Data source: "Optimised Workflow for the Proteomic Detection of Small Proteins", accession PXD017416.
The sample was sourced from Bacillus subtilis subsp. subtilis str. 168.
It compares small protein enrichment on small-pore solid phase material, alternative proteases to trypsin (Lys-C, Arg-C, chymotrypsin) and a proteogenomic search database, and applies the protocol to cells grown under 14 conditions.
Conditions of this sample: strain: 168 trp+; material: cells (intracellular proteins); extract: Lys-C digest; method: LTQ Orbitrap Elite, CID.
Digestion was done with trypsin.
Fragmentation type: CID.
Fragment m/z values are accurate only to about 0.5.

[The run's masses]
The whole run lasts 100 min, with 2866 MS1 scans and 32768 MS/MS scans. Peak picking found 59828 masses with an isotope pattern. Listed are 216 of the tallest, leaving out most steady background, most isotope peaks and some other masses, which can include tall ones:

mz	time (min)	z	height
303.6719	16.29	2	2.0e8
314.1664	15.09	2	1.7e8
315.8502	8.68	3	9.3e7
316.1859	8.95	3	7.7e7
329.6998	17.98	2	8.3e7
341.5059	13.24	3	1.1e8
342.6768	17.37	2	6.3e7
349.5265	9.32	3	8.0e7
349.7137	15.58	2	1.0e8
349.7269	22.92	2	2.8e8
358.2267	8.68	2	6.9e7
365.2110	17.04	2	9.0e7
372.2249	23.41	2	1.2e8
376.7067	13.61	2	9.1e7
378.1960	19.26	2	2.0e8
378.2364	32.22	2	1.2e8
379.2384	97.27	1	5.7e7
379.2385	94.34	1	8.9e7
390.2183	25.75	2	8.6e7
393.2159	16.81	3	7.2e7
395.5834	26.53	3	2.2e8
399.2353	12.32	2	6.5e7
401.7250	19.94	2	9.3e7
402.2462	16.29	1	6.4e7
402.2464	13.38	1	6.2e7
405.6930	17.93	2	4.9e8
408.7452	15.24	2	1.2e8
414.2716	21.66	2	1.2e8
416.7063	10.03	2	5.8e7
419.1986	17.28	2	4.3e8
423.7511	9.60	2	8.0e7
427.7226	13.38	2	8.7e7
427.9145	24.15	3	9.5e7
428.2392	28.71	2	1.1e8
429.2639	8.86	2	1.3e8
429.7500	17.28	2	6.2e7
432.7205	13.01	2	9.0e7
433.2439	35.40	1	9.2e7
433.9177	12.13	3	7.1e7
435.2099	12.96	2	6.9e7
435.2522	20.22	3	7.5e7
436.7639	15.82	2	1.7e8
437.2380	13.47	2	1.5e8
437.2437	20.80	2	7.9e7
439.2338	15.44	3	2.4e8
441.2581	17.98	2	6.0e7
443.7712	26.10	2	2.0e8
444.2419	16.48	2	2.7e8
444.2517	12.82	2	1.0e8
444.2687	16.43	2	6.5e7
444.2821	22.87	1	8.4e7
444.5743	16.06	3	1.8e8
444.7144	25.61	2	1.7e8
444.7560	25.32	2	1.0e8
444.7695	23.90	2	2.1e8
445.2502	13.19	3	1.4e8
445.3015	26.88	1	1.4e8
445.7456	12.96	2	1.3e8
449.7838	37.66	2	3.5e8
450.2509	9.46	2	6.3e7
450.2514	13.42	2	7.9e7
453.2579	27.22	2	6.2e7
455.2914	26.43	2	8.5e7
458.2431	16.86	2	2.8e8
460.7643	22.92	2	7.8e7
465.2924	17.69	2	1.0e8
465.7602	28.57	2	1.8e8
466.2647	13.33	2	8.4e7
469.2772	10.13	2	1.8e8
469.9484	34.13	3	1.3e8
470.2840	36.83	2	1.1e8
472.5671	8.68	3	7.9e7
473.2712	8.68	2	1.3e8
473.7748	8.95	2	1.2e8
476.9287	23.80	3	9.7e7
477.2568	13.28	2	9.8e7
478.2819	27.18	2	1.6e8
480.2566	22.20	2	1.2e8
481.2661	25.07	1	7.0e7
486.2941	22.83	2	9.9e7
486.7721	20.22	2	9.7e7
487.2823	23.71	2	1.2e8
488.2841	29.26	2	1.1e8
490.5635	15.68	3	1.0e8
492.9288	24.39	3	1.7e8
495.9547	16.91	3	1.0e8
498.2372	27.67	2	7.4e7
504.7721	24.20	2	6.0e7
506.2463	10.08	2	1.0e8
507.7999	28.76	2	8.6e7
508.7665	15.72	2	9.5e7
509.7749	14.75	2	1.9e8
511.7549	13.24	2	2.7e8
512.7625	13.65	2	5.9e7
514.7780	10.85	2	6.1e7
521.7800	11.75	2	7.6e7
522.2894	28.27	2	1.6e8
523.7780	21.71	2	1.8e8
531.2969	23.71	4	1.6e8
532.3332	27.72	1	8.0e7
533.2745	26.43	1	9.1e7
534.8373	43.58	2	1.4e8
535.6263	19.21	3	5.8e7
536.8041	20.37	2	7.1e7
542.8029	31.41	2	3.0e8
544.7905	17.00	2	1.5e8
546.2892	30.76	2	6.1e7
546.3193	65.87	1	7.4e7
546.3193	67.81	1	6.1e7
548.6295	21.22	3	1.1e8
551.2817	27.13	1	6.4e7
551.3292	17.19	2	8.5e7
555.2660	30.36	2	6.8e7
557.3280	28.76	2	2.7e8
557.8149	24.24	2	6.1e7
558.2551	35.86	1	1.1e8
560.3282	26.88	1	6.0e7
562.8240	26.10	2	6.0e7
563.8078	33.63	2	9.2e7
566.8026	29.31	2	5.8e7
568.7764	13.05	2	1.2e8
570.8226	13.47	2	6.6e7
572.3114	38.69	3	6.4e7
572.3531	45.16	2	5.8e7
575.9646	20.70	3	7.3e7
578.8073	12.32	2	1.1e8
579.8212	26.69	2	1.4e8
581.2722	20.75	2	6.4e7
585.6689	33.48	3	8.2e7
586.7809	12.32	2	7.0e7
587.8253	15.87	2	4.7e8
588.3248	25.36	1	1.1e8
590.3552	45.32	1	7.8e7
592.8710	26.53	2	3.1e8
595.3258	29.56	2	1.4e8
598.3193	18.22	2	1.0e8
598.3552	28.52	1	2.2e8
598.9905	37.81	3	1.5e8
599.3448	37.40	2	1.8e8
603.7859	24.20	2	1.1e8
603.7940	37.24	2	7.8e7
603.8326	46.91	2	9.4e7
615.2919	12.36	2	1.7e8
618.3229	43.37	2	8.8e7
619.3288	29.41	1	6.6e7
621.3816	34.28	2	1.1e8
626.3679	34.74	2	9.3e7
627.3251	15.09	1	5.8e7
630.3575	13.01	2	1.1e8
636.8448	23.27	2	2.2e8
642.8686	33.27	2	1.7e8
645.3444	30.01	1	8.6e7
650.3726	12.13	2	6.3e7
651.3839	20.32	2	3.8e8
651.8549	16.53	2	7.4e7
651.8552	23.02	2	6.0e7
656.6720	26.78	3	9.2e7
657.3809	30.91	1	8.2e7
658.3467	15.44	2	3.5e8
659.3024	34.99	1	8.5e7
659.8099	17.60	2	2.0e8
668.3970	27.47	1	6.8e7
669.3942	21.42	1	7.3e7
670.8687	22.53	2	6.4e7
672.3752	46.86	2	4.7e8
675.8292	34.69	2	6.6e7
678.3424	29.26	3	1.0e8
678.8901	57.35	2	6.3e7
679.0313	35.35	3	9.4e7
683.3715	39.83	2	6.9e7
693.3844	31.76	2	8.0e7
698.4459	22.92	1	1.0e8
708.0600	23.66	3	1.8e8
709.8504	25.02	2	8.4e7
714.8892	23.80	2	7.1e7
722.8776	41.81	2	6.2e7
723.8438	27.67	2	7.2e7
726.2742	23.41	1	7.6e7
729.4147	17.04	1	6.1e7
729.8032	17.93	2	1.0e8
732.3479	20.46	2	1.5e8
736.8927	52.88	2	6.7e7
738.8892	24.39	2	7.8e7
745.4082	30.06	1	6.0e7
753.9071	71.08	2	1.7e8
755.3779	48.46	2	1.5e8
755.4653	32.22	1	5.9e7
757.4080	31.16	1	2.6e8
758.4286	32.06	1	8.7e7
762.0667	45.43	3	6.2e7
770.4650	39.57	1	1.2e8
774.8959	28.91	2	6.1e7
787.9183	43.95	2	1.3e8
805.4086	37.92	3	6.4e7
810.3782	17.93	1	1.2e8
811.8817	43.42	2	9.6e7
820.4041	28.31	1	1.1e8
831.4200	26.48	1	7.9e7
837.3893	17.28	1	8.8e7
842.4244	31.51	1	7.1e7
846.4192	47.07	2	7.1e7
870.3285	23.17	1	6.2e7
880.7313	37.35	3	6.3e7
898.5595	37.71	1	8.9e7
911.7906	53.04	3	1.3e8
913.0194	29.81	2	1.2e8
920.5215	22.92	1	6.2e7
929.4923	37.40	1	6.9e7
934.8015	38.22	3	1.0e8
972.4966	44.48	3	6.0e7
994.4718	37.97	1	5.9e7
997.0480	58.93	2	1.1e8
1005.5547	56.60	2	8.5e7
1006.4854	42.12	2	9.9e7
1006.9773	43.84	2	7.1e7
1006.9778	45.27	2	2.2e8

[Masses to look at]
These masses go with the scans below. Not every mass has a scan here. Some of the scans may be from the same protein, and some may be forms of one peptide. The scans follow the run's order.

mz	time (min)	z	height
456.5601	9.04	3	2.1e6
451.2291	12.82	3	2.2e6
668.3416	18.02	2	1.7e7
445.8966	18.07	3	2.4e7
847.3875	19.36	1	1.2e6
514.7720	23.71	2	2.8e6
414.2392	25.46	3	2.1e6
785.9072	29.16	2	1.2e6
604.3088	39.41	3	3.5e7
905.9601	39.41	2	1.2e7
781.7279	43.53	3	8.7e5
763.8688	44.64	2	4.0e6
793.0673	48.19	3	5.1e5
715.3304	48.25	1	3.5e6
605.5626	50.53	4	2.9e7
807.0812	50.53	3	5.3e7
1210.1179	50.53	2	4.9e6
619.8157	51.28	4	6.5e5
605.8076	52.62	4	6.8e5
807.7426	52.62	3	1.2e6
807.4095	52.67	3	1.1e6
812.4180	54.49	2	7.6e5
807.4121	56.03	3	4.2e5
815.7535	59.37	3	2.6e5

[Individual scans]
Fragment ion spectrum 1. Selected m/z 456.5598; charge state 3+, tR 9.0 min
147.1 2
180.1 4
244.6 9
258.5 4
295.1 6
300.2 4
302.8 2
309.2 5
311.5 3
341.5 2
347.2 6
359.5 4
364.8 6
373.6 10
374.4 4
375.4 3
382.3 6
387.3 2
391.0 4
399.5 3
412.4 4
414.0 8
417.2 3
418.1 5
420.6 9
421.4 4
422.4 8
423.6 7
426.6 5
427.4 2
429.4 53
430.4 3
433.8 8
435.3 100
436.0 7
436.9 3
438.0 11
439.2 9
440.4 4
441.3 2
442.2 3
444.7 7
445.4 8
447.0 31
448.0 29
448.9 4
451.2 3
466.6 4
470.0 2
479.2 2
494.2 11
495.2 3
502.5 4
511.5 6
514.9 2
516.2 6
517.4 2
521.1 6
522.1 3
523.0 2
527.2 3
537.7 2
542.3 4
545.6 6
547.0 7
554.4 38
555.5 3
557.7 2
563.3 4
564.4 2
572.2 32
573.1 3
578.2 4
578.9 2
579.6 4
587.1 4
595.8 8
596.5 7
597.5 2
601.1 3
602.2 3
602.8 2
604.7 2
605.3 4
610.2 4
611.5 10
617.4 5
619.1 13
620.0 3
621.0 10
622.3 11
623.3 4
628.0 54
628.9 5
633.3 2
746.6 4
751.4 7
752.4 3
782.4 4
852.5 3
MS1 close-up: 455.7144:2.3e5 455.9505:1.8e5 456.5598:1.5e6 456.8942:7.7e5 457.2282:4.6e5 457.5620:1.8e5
Peak annotations: 147.1 -> y1 | 347.2 -> y3 | 494.2 -> y4 | 622.3 -> y5 | 751.4 -> y6 | 554.4 -> y9++ | 628.0 -> y10++ | 417.2 -> b3 | 516.2 -> b4 | 617.4 -> b5 | 373.6 -> b6++ | 438.0 -> b7++ | 611.5 -> b10++ | 619.1 -> y10-H2O++ | 495.2 -> y4 13C | 517.4 -> b4 13C | 623.3 -> y5 13C | 752.4 -> y6 13C
First choice: LM(ox)RVTEQM(ox)AEK
Confidence: 99%
Alternative assignments: none

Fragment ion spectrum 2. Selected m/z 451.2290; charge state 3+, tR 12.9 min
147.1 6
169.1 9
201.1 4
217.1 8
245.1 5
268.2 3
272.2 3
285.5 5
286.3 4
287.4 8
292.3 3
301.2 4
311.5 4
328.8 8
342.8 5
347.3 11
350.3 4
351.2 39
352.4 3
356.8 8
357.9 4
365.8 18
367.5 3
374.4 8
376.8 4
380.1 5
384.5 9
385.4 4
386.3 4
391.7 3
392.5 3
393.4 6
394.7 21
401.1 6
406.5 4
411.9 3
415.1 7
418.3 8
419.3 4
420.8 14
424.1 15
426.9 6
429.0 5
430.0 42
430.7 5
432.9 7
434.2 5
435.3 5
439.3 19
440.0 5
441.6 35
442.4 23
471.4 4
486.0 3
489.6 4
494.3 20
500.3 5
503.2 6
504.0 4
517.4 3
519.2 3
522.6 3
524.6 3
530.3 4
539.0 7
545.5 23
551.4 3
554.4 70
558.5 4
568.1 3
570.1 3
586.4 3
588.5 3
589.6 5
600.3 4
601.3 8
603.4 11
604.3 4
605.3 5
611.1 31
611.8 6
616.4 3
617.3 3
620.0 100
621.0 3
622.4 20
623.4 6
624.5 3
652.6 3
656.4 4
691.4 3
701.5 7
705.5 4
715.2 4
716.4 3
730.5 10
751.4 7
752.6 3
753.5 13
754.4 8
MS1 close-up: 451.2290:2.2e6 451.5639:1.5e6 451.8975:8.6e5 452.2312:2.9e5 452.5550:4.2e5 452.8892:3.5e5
Relative to scan 1, this peptide measures about 15.99 Da lighter. Shared peaks include that scan's y1, y3, y4, y5, y6 and y9++. Shifted by that mass, divided by the ion's charge: scan 1's b4 to 500.3, b5 to 601.3, b6++ to 365.8, b7++ to 430.0, b10++ to 603.4.
Peak annotations: 147.1 -> y1 | 347.3 -> y3 | 494.3 -> y4 | 622.4 -> y5 | 751.4 -> y6 | 554.4 -> y9++ | 620.0 -> y10++ | 245.1 -> b2 | 500.3 -> b4 | 601.3 -> b5 | 730.5 -> b6 | 365.8 -> b6++ | 430.0 -> b7++ | 603.4 -> b10++ | 545.5 -> y9-H2O++ | 611.1 -> y10-H2O++ | 356.8 -> b6-H2O++ | 420.8 -> b7-H2O++ | 217.1 -> a2 | 623.4 -> y5 13C | 752.6 -> y6 13C
First choice: LMRVTEQM(ox)AEK
Confidence: 99%
Alternative assignments: none

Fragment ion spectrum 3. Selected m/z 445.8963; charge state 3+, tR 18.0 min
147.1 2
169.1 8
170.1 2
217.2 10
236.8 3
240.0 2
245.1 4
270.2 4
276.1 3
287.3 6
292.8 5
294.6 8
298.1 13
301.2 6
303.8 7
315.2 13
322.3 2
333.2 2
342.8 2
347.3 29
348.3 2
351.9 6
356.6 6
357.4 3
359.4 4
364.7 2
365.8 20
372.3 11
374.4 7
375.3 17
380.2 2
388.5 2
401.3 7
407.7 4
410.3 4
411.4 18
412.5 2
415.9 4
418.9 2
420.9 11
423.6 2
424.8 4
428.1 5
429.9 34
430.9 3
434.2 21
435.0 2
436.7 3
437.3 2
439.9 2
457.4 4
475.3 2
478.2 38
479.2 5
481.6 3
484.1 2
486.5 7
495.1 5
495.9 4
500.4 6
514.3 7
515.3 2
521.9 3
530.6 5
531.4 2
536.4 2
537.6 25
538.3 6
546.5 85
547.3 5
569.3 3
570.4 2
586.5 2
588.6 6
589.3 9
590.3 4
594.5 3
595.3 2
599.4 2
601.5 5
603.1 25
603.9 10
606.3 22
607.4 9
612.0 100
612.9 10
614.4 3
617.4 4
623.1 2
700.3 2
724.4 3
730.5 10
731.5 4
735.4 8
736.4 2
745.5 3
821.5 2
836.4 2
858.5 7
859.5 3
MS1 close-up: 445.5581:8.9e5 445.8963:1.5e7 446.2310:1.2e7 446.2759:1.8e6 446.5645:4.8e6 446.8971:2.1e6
Against scan 2, the neutral mass is about 16.00 Da lighter. Shared peaks include scan 2's b2, b4, b5, b6, b6++, b7++, y1 and y3. Moved by the same mass, divided by the ion's charge: that scan's y4 to 478.2, y5 to 606.3, y6 to 735.4, y9++ to 546.5, y10++ to 612.0.
Peak annotations: 147.1 -> y1 | 347.3 -> y3 | 478.2 -> y4 | 606.3 -> y5 | 735.4 -> y6 | 836.4 -> y7 | 546.5 -> y9++ | 612.0 -> y10++ | 245.1 -> b2 | 401.3 -> b3 | 500.4 -> b4 | 601.5 -> b5 | 730.5 -> b6 | 365.8 -> b6++ | 858.5 -> b7 | 429.9 -> b7++ | 589.3 -> y5-NH3 | 420.9 -> b7-H2O++ | 217.2 -> a2 | 479.2 -> y4 13C | 590.3 -> y5-NH3 13C | 607.4 -> y5 13C | 731.5 -> b6 13C | 736.4 -> y6 13C | 859.5 -> b7 13C
First choice: LMRVTEQMAEK
Confidence: 99%
Alternative assignments: none

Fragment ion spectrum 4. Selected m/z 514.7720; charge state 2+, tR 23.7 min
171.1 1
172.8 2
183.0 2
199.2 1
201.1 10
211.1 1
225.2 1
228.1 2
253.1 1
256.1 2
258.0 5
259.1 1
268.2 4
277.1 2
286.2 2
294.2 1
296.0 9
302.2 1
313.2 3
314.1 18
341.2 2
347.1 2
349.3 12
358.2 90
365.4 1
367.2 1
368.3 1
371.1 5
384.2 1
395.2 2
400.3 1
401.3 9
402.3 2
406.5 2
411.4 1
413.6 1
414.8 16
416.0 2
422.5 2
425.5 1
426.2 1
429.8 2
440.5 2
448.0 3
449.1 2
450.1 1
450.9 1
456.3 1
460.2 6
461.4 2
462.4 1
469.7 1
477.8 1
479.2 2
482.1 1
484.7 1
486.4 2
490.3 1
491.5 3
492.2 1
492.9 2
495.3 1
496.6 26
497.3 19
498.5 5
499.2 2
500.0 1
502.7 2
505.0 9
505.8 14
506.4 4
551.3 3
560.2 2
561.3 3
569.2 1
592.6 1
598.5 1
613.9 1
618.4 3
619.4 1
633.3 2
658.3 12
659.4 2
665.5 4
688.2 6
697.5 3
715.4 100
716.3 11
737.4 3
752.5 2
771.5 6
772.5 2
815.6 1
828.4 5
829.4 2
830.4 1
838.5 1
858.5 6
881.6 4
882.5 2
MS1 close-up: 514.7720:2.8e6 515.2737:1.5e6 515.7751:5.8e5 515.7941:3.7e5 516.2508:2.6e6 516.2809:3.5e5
Peak annotations: 460.2 -> y4 | 561.3 -> y5 | 618.4 -> y6 | 715.4 -> y7 | 358.2 -> y7++ | 828.4 -> y8 | 414.8 -> y8++ | 201.1 -> b2 | 314.1 -> b3 | 349.3 -> y7-H2O++ | 296.0 -> b3-H2O | 551.3 -> b6-H2O | 505.8 -> p-H2O++ | 619.4 -> y6 13C | 716.3 -> y7 13C | 829.4 -> y8 13C
First choice: EALPGTIRGD
Confidence: 99%
Alternative assignments: none

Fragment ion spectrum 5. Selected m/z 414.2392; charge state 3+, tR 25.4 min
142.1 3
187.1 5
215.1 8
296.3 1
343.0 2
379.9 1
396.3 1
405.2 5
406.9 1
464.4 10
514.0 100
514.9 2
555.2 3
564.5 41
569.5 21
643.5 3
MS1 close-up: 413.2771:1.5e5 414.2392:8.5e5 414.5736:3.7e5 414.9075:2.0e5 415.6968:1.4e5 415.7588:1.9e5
Peak annotations: 464.4 -> y8++ | 514.0 -> y9++ | 564.5 -> y10++ | 555.2 -> y10-H2O++ | 187.1 -> a2
First choice: ITVDRPDVIGR
Confidence: 90%
Alternative assignments: none

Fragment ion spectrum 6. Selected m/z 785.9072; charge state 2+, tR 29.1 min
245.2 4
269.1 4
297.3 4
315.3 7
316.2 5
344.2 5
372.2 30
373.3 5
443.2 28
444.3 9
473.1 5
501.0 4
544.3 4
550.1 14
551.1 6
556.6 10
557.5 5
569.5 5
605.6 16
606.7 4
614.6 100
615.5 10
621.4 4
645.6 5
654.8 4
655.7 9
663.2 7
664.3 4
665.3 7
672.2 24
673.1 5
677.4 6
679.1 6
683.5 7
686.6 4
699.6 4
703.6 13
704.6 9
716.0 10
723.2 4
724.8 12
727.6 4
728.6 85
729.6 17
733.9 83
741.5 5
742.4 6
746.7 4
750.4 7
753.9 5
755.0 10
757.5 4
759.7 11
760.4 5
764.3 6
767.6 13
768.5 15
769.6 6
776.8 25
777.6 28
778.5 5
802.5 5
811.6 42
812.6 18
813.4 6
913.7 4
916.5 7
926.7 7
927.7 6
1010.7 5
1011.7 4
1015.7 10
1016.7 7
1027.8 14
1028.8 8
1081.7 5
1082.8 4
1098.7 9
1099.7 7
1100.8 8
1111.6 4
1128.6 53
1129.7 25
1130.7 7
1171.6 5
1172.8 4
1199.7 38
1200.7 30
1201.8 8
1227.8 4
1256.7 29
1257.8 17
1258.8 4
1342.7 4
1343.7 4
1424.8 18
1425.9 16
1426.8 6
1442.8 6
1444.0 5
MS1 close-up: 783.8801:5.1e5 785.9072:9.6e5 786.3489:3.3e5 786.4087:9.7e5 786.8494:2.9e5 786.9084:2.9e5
Peak annotations: 315.3 -> y3 | 372.2 -> y4 | 443.2 -> y5 | 655.7 -> y7 | 811.6 -> y8 | 926.7 -> y9 | 1027.8 -> y10 | 1098.7 -> y11 | 550.1 -> y11++ | 1227.8 -> y12 | 614.6 -> y12++ | 1342.7 -> y13 | 672.2 -> y13++ | 728.6 -> y14++ | 344.2 -> b3 | 544.3 -> b5 | 916.5 -> b8 | 1015.7 -> b9 | 1128.6 -> b10 | 1199.7 -> b11 | 1256.7 -> b12 | 1424.8 -> b14 | 297.3 -> y3-H2O | 1010.7 -> y10-NH3 | 1081.7 -> y11-NH3 | 605.6 -> y12-H2O++ | 742.4 -> b7-H2O | 1111.6 -> b10-NH3 | 776.8 -> p-H2O++ | 373.3 -> y4 13C | 444.3 -> y5 13C | 812.6 -> y8 13C | 1011.7 -> y10-NH3 13C | 1016.7 -> b9 13C | 1028.8 -> y10 13C | 1082.8 -> y11-NH3 13C | 1099.7 -> y11 13C | 1129.7 -> b10 13C | 1200.7 -> b11 13C | 1257.8 -> b12 13C | 1425.9 -> b14 13C
First choice: DIDEATDRVIAGPAK
Confidence: 99%
Alternative assignments: none

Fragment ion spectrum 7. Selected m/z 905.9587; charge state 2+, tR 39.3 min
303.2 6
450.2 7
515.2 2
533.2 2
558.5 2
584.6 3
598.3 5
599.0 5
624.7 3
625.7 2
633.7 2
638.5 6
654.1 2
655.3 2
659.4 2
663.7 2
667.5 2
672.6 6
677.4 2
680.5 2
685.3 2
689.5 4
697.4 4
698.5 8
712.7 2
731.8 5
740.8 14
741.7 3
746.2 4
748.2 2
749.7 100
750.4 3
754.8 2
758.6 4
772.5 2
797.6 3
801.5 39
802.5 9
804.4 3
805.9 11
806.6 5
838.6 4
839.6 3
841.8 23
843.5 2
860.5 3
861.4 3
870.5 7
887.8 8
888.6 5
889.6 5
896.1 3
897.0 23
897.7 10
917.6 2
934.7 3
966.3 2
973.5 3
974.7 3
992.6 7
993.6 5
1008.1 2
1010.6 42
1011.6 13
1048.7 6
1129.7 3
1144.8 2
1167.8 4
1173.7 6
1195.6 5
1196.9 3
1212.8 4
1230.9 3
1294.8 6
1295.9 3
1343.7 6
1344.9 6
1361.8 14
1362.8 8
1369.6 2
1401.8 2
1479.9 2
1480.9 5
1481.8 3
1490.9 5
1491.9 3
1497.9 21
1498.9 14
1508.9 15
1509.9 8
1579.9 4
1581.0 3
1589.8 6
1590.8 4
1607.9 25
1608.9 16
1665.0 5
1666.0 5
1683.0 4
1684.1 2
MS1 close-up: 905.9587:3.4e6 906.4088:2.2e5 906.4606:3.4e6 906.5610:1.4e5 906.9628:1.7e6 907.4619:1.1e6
Relative to scan 4, the neutral mass is about 782.37 Da heavier. Shifted by that mass, divided by the ion's charge: that scan's y7 to 1497.9 (y14 here), y7++ to 749.7 (y14++ here), y8++ to 805.9 (y15++ here).
Peak annotations: 303.2 -> y3 | 638.5 -> y6 | 801.5 -> y7 | 973.5 -> y9 | 1129.7 -> y10 | 1497.9 -> y14 | 749.7 -> y14++ | 805.9 -> y15++ | 841.8 -> y16++ | 838.6 -> b8 | 1010.6 -> b10 | 1173.7 -> b11 | 1361.8 -> b13 | 1508.9 -> b14 | 1607.9 -> b15 | 1479.9 -> y14-H2O | 992.6 -> b10-H2O | 1490.9 -> b14-H2O | 1589.8 -> b15-H2O | 897.0 -> p-H2O++ | 802.5 -> y7 13C | 839.6 -> b8 13C | 1011.6 -> b10 13C | 1362.8 -> b13 13C | 1491.9 -> b14-H2O 13C | 1498.9 -> y14 13C | 1509.9 -> b14 13C | 1608.9 -> b15 13C
First choice: EALPGTIRGDYGMFVGK
Confidence: 99%
Alternative assignments: none

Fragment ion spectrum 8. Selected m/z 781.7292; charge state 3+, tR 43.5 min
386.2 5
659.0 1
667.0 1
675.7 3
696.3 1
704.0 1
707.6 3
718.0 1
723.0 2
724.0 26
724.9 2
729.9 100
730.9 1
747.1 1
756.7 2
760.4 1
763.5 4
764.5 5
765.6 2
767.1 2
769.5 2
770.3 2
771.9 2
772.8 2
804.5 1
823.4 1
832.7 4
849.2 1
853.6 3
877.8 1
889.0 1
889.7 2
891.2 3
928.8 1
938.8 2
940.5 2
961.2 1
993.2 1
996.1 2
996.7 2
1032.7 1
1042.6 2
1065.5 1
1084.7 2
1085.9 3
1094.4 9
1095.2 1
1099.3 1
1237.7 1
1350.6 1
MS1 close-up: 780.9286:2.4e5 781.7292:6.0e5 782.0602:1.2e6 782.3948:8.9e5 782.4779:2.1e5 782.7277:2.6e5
Peak annotations: 891.2 -> y8 | 675.7 -> y12++ | 832.7 -> y15++ | 1094.4 -> y20++ | 729.9 -> y20+++ | 724.0 -> y20-H2O+++
First choice: GVPVDVINTVHYGTC(cam)N(deam)GAEVLK
Confidence: 90%
Alternative assignments: none

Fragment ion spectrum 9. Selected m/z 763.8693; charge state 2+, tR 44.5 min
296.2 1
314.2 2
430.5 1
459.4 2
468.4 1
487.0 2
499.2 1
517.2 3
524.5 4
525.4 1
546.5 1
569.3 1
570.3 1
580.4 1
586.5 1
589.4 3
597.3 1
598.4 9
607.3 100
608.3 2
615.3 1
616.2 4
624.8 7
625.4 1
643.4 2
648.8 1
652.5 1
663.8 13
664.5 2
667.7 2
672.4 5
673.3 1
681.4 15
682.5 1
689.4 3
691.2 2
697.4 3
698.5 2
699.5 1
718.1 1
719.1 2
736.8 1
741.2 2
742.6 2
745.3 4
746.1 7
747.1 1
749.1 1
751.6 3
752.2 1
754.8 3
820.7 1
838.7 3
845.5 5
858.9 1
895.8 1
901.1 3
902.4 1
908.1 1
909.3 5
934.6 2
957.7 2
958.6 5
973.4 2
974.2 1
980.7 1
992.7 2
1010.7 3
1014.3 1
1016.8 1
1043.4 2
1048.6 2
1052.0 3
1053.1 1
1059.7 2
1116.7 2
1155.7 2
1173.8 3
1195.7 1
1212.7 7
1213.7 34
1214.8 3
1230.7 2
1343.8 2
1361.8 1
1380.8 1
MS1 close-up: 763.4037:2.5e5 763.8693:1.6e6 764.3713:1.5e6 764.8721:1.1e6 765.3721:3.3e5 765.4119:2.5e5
Compared with scan 7, the neutral mass is about 284.18 Da lighter. The peaks in common include that scan's b8, b10 and b11. Shifted by that mass, divided by the ion's charge: scan 7's y7 to 517.2 (y4 here), y9 to 689.4 (y6 here), y10 to 845.5 (y7 here), y14 to 1213.7 (y11 here), y14++ to 607.3 (y11++ here).
Peak annotations: 517.2 -> y4 | 689.4 -> y6 | 845.5 -> y7 | 958.6 -> y8 | 1213.7 -> y11 | 607.3 -> y11++ | 663.8 -> y12++ | 314.2 -> b3 | 838.7 -> b8 | 1010.7 -> b10 | 1173.8 -> b11 | 1230.7 -> b12 | 681.4 -> b13++ | 598.4 -> y11-H2O++ | 664.5 -> b7-H2O | 1155.7 -> b11-H2O | 1212.7 -> b12-H2O | 1214.8 -> y11 13C
First choice: EALPGTIRGDYGMF
Confidence: 99%
Alternative assignments: none

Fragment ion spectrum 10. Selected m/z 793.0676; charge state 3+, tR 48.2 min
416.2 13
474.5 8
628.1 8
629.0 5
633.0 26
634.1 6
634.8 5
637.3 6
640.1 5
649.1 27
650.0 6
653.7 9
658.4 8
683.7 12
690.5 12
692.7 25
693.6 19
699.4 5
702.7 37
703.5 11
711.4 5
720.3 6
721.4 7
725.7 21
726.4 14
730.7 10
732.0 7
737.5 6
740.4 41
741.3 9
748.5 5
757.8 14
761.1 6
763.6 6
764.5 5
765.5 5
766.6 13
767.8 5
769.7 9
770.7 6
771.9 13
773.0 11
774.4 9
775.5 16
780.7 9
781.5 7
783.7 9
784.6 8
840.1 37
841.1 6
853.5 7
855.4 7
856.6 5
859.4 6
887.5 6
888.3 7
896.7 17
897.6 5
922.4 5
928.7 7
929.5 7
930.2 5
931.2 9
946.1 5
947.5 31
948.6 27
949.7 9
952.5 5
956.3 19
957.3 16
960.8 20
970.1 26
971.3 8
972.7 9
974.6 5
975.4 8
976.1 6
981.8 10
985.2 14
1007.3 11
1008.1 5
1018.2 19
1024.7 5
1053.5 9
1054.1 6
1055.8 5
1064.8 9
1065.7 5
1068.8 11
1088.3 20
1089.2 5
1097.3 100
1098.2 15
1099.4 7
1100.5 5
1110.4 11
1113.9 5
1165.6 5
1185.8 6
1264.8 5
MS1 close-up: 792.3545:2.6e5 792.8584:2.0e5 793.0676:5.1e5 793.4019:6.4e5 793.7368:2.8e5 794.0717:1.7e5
Peak annotations: 416.2 -> y4 | 658.4 -> y6 | 1007.3 -> y9 | 1264.8 -> y11 | 633.0 -> y11++ | 690.5 -> y12++ | 840.1 -> y15++ | 896.7 -> y16++ | 960.8 -> y17++ | 1018.2 -> y18++ | 1068.8 -> y19++ | 1097.3 -> y20++ | 769.7 -> y21+++ | 699.4 -> b7 | 981.8 -> b18++ | 972.7 -> b18-H2O++
First choice: ALGTDQLVSIDTRSFDIEPGDK
Confidence: 99%
Alternative assignments: none

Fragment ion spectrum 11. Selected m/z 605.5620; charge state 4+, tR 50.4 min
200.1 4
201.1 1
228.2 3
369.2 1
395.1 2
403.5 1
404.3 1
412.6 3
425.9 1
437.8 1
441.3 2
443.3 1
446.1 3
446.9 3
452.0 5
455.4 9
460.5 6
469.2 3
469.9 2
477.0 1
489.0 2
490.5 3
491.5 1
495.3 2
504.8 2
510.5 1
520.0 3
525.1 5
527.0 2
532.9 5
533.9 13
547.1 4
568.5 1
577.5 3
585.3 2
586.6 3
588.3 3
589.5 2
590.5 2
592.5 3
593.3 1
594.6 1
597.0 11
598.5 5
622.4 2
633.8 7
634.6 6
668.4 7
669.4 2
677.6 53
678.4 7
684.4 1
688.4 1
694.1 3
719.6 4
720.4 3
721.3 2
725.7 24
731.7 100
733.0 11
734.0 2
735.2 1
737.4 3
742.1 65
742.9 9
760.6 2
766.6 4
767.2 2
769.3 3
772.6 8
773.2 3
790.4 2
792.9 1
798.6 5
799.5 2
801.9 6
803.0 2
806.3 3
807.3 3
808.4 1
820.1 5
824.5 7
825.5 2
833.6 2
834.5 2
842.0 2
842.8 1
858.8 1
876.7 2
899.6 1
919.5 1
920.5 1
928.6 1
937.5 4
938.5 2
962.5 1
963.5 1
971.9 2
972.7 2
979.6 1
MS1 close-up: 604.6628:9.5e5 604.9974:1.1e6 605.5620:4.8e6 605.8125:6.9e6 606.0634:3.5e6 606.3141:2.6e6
Peak annotations: 441.3 -> y3 | 633.8 -> y10++ | 742.1 -> y12++ | 798.6 -> y13++ | 842.0 -> y14++ | 731.7 -> y19+++ | 228.2 -> b2 | 737.4 -> b7 | 824.5 -> b8 | 937.5 -> b9 | 577.5 -> b11++ | 733.0 -> y12-H2O++ | 720.4 -> b7-NH3 | 533.9 -> b10++ or y8++ | 677.6 -> y11++ or b13++ | 721.3 -> b7-NH3 13C | 825.5 -> b8 13C | 938.5 -> b9 13C
First choice: NIIHGSDSLESAEREINIFFK
Confidence: 99%
Alternative assignments: none

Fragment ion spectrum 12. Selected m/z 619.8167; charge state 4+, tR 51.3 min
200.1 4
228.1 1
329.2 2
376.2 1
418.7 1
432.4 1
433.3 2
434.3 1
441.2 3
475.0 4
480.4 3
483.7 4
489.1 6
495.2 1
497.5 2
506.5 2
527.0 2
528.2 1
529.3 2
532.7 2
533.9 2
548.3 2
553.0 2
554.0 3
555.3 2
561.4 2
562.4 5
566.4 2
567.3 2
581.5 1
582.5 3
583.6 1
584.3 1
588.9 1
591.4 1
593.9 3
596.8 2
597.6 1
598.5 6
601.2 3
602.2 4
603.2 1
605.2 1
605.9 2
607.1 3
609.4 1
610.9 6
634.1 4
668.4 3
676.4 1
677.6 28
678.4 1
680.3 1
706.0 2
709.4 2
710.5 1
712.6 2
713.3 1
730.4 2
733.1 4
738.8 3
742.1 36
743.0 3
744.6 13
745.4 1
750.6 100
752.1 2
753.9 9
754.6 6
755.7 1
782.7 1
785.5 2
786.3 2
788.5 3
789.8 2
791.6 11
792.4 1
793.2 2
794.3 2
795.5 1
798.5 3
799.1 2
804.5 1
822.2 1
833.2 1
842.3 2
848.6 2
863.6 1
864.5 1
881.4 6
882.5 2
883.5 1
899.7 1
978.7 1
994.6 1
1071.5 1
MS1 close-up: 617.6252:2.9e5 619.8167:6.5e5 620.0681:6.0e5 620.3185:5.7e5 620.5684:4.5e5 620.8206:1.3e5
Peak annotations: 634.1 -> y10++ | 677.6 -> y11++ | 742.1 -> y12++ | 798.5 -> y13++ | 750.6 -> y19+++ | 794.3 -> b7 | 881.4 -> b8 | 562.4 -> b10++ | 706.0 -> b13++ | 848.6 -> b15++ | 744.6 -> y19-H2O+++ | 200.1 -> a2 | 882.5 -> b8 13C
First choice: NIIHGSD(cam)SLESAEREINIFFK
Confidence: 40%
Alternative assignments: NIIH(cam)GSDSLESAEREINIFFK - 30%
The fragments leave the site open.

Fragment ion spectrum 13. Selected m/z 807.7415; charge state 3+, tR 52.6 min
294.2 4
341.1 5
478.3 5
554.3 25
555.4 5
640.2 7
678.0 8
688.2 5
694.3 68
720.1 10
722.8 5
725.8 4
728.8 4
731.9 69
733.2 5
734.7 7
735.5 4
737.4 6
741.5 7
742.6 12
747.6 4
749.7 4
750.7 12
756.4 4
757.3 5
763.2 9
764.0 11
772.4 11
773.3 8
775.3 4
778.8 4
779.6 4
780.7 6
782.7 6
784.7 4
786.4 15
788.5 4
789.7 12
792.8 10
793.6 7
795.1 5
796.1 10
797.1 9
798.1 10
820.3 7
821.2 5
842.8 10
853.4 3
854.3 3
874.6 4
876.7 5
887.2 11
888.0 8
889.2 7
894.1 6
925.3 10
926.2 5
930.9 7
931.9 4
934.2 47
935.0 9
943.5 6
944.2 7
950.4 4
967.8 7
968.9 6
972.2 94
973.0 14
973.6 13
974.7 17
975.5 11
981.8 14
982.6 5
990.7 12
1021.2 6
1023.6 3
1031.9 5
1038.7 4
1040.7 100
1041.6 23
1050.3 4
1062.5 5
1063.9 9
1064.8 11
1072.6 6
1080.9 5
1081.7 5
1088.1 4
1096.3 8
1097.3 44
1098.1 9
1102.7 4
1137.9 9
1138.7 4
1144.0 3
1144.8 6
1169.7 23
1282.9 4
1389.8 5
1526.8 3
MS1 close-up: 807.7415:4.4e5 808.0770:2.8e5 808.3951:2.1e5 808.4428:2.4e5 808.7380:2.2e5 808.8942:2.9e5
Peak annotations: 294.2 -> y2 | 554.3 -> y4 | 742.6 -> y12++ | 842.8 -> y14++ | 943.5 -> y16++ | 972.2 -> y17++ | 1040.7 -> y18++ | 694.3 -> y18+++ | 1097.3 -> y19++ | 731.9 -> y19+++ | 341.1 -> b3 | 478.3 -> b4 | 737.4 -> b7 | 934.2 -> b17++ | 990.7 -> b18++ | 1063.9 -> b19++ | 1137.9 -> b20++ | 925.3 -> b17-H2O++ or b17-NH3++ | 555.4 -> y4 13C
First choice: NIIHGSDSLESAEREIN(deam)IFFK with an M+1 precursor
Confidence: 90%
Alternative assignments: none

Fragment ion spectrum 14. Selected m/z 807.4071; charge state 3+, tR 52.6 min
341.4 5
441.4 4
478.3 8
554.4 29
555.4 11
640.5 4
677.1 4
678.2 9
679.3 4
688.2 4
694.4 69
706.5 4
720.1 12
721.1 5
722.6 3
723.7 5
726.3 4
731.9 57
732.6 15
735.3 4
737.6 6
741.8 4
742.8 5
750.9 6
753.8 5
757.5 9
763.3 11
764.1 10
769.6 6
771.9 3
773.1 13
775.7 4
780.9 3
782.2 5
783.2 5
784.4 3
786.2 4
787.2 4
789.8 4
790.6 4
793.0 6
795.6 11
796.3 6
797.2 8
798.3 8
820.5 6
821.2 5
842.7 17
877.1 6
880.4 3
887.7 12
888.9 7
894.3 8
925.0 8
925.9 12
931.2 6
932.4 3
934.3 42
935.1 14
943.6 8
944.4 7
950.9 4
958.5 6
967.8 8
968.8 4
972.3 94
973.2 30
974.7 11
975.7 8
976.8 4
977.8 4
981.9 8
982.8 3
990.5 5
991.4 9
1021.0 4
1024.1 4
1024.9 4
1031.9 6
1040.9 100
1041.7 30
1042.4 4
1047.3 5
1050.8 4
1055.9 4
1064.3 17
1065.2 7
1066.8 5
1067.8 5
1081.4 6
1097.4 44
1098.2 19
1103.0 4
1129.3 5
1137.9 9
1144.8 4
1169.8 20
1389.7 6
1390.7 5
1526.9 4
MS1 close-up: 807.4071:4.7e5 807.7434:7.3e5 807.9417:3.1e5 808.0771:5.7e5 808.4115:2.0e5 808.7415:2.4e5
Peak annotations: 441.4 -> y3 | 554.4 -> y4 | 678.2 -> y11++ | 842.7 -> y14++ | 943.6 -> y16++ | 972.3 -> y17++ | 1040.9 -> y18++ | 694.4 -> y18+++ | 1097.4 -> y19++ | 731.9 -> y19+++ | 478.3 -> b4 | 934.3 -> b17++ | 990.5 -> b18++ | 1064.3 -> b19++ | 1137.9 -> b20++ | 555.4 -> y4 13C
First choice: NIIHGSDSLESAEREIN(deam)IFFK
Confidence: 80%
Alternative assignments: none

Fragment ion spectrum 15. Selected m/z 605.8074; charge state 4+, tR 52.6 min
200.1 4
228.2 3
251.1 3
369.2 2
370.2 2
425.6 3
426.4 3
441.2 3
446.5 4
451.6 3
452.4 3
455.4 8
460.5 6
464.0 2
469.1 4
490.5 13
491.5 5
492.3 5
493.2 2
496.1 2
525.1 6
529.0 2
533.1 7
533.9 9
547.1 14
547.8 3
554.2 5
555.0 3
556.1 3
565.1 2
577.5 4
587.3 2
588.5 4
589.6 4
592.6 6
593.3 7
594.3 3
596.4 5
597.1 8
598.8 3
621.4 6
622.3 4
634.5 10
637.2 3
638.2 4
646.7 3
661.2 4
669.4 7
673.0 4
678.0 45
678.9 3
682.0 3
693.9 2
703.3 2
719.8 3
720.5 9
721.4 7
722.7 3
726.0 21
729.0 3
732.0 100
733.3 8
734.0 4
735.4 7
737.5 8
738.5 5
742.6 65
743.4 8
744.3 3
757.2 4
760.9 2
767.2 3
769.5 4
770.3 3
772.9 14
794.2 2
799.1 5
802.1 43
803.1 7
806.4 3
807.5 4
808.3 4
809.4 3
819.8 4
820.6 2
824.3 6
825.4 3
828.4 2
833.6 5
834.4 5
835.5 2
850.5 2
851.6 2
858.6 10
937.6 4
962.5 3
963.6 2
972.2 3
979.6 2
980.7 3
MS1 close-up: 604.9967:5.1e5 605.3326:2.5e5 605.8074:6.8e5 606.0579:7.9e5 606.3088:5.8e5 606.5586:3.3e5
Compared with scan 11, this peptide measures about 0.98 Da heavier. The peaks in common include scan 11's b2, b7, b8, y3, y12++ and y19+++.
Peak annotations: 441.2 -> y3 | 634.5 -> y10++ | 678.0 -> y11++ | 742.6 -> y12++ | 732.0 -> y19+++ | 228.2 -> b2 | 737.5 -> b7 | 824.3 -> b8 | 533.9 -> b10++ | 547.1 -> b15+++ | 720.5 -> b7-NH3 | 726.0 -> y19-H2O+++ or y19-NH3+++ | 825.4 -> b8 13C
First choice: NIIHGSDSLESAEREIN(deam)IFFK
Confidence: 95%
Alternative assignments: none

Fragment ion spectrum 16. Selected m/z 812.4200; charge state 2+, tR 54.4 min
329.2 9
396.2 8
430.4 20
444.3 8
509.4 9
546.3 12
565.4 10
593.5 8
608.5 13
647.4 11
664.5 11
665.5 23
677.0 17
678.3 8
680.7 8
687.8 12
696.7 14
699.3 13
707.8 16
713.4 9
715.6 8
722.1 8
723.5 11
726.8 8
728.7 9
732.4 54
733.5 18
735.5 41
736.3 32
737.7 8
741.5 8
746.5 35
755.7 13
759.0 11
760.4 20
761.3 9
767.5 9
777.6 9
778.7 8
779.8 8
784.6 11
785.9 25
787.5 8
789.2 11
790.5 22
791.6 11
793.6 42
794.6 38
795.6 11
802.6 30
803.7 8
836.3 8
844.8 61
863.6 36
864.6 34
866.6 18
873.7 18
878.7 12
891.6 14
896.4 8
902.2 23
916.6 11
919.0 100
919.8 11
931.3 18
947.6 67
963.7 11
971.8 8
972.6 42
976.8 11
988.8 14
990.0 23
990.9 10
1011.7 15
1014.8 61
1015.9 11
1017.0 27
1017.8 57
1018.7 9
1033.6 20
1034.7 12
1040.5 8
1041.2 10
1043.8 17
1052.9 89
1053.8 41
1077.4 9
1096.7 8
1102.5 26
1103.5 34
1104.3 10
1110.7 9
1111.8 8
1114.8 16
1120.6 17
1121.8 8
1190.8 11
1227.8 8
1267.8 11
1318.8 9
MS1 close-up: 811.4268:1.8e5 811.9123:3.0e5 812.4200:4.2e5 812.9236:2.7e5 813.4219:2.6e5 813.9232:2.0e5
Peak annotations: 546.3 -> y5 | 732.4 -> y7 | 863.6 -> y8 | 1033.6 -> y10 | 1120.6 -> y11 | 1267.8 -> y12 | 647.4 -> b6 | 760.4 -> b7 | 891.6 -> b8 | 1077.4 -> b10 | 1318.8 -> b12 | 802.6 -> p-H2O++ | 733.5 -> y7 13C | 761.3 -> b7 13C | 1034.7 -> y10 13C | 1121.8 -> y11 13C
First choice: LLEFSGLMGELQTGK with an M+1 precursor
Confidence: 90%
Alternative assignments: none

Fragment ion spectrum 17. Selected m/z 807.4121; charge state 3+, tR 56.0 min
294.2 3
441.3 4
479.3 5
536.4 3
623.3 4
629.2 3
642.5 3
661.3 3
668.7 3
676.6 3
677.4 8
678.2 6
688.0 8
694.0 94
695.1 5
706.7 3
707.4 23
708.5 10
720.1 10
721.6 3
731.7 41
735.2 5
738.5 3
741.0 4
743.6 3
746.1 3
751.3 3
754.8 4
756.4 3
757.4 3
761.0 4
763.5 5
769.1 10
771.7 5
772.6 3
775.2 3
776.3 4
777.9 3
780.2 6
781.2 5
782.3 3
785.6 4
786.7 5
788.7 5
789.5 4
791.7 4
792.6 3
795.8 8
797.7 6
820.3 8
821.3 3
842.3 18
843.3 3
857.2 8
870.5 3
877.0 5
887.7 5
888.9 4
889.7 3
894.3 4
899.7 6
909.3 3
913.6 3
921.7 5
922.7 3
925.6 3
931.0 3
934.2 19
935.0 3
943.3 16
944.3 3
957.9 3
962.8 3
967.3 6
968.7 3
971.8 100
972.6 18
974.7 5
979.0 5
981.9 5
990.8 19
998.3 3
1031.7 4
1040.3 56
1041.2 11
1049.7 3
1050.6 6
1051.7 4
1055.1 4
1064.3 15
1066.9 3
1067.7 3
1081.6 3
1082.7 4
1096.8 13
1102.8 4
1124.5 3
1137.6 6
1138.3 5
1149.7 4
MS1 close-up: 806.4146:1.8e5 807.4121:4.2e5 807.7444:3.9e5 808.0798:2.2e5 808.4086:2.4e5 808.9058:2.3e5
Against scan 11, the neutral mass is about 1.00 Da heavier. The peaks in common include that scan's y3, y14++ and y19+++.
Peak annotations: 294.2 -> y2 | 441.3 -> y3 | 677.4 -> y11++ | 842.3 -> y14++ | 943.3 -> y16++ | 971.8 -> y17++ | 1040.3 -> y18++ | 694.0 -> y18+++ | 1096.8 -> y19++ | 731.7 -> y19+++ | 769.1 -> y20+++ | 479.3 -> b4 | 738.5 -> b7 | 990.8 -> b18++ | 1064.3 -> b19++ | 934.2 -> b17++ or y16-H2O++
First choice: N(deam)IIHGSDSLESAEREINIFFK
Confidence: 90%
Alternative assignments: none

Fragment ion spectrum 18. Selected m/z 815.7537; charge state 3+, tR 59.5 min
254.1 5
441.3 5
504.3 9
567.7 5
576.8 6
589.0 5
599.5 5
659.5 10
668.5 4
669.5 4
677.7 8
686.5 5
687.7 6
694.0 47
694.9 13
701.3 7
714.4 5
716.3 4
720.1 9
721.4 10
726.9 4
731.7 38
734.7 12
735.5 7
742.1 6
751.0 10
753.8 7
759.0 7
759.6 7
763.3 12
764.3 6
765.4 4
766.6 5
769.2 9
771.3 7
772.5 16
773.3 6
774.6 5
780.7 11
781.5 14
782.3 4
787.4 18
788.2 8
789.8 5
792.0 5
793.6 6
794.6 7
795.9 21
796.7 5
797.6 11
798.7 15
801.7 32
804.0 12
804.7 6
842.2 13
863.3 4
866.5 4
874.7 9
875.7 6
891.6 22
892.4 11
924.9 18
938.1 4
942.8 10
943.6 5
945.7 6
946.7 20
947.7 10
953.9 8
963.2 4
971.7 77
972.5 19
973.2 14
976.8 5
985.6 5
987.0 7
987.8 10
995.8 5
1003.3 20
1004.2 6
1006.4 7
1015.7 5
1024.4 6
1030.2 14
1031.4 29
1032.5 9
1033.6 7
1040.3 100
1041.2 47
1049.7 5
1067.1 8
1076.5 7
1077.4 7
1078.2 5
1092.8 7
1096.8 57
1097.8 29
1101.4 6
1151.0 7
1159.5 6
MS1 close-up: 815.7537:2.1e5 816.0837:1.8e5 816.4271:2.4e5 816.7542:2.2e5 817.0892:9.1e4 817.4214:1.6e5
Compared with scan 11, the neutral mass is about 26.02 Da heavier. The peaks in common include that scan's y3, y12++, y13++, y14++ and y19+++. Moved by the same mass: that scan's b2 to 254.1, b7 to 763.3.
Peak annotations: 441.3 -> y3 | 781.5 -> y6 | 677.7 -> y11++ | 742.1 -> y12++ | 798.7 -> y13++ | 842.2 -> y14++ | 942.8 -> y16++ | 971.7 -> y17++ | 1040.3 -> y18++ | 694.0 -> y18+++ | 1096.8 -> y19++ | 731.7 -> y19+++ | 769.2 -> y20+++ | 254.1 -> b2 | 504.3 -> b4 | 763.3 -> b7 | 946.7 -> b17++ | 1003.3 -> b18++ | 764.3 -> b7 13C
First choice: (+26)-NIIHGSDSLESAEREINIFFK
Confidence: 75%
Alternative assignments: none

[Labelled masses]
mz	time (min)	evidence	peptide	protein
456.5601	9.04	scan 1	LM(ox)RVTEQM(ox)AEK	ndk
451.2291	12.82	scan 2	LMRVTEQM(ox)AEK	ndk
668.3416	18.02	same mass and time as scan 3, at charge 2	LMRVTEQMAEK	ndk
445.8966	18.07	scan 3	LMRVTEQMAEK	ndk
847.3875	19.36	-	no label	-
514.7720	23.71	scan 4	EALPGTIRGD	ndk
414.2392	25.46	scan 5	ITVDRPDVIGR	ftsH
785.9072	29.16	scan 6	DIDEATDRVIAGPAK	ftsH
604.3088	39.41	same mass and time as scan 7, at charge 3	EALPGTIRGDYGMFVGK	ndk
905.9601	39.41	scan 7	EALPGTIRGDYGMFVGK	ndk
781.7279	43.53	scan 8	GVPVDVINTVHYGTC(cam)N(deam)GAEVLK	licB
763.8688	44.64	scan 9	EALPGTIRGDYGMF	ndk
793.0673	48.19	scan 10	ALGTDQLVSIDTRSFDIEPGDK	prpC
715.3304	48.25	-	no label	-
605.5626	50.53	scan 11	NIIHGSDSLESAEREINIFFK	ndk
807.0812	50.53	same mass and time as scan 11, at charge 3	NIIHGSDSLESAEREINIFFK	ndk
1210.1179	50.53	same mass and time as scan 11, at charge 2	NIIHGSDSLESAEREINIFFK	ndk
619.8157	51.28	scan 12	NIIHGSD(cam)SLESAEREINIFFK (only a guess)	ndk, if the peptide is right
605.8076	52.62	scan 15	NIIHGSDSLESAEREIN(deam)IFFK	ndk
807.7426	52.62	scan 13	NIIHGSDSLESAEREIN(deam)IFFK with an M+1 precursor	ndk
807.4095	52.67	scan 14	NIIHGSDSLESAEREIN(deam)IFFK (uncertain)	ndk, if the peptide is right
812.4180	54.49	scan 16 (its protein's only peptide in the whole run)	LLEFSGLMGELQTGK with an M+1 precursor	yxeM (rests on one peptide)
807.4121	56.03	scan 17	N(deam)IIHGSDSLESAEREINIFFK	ndk
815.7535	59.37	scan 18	(+26)-NIIHGSDSLESAEREINIFFK (uncertain)	ndk, if the peptide is right

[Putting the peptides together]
- Scans 1, 2, 3, 4, 7, 9, 11, 13, 15 and 17: 5 peptides of Nucleoside diphosphate kinase (ndk, P31103). These scans cover residues 38-48 and 96-133 of its 149 residues. Scans 12, 14 and 18 may belong here too.
- Scans 5 and 6: 2 peptides of ATP-dependent zinc metalloprotease FtsH (ftsH, P37476). These scans cover residues 326-336 and 393-407 of its 637 residues.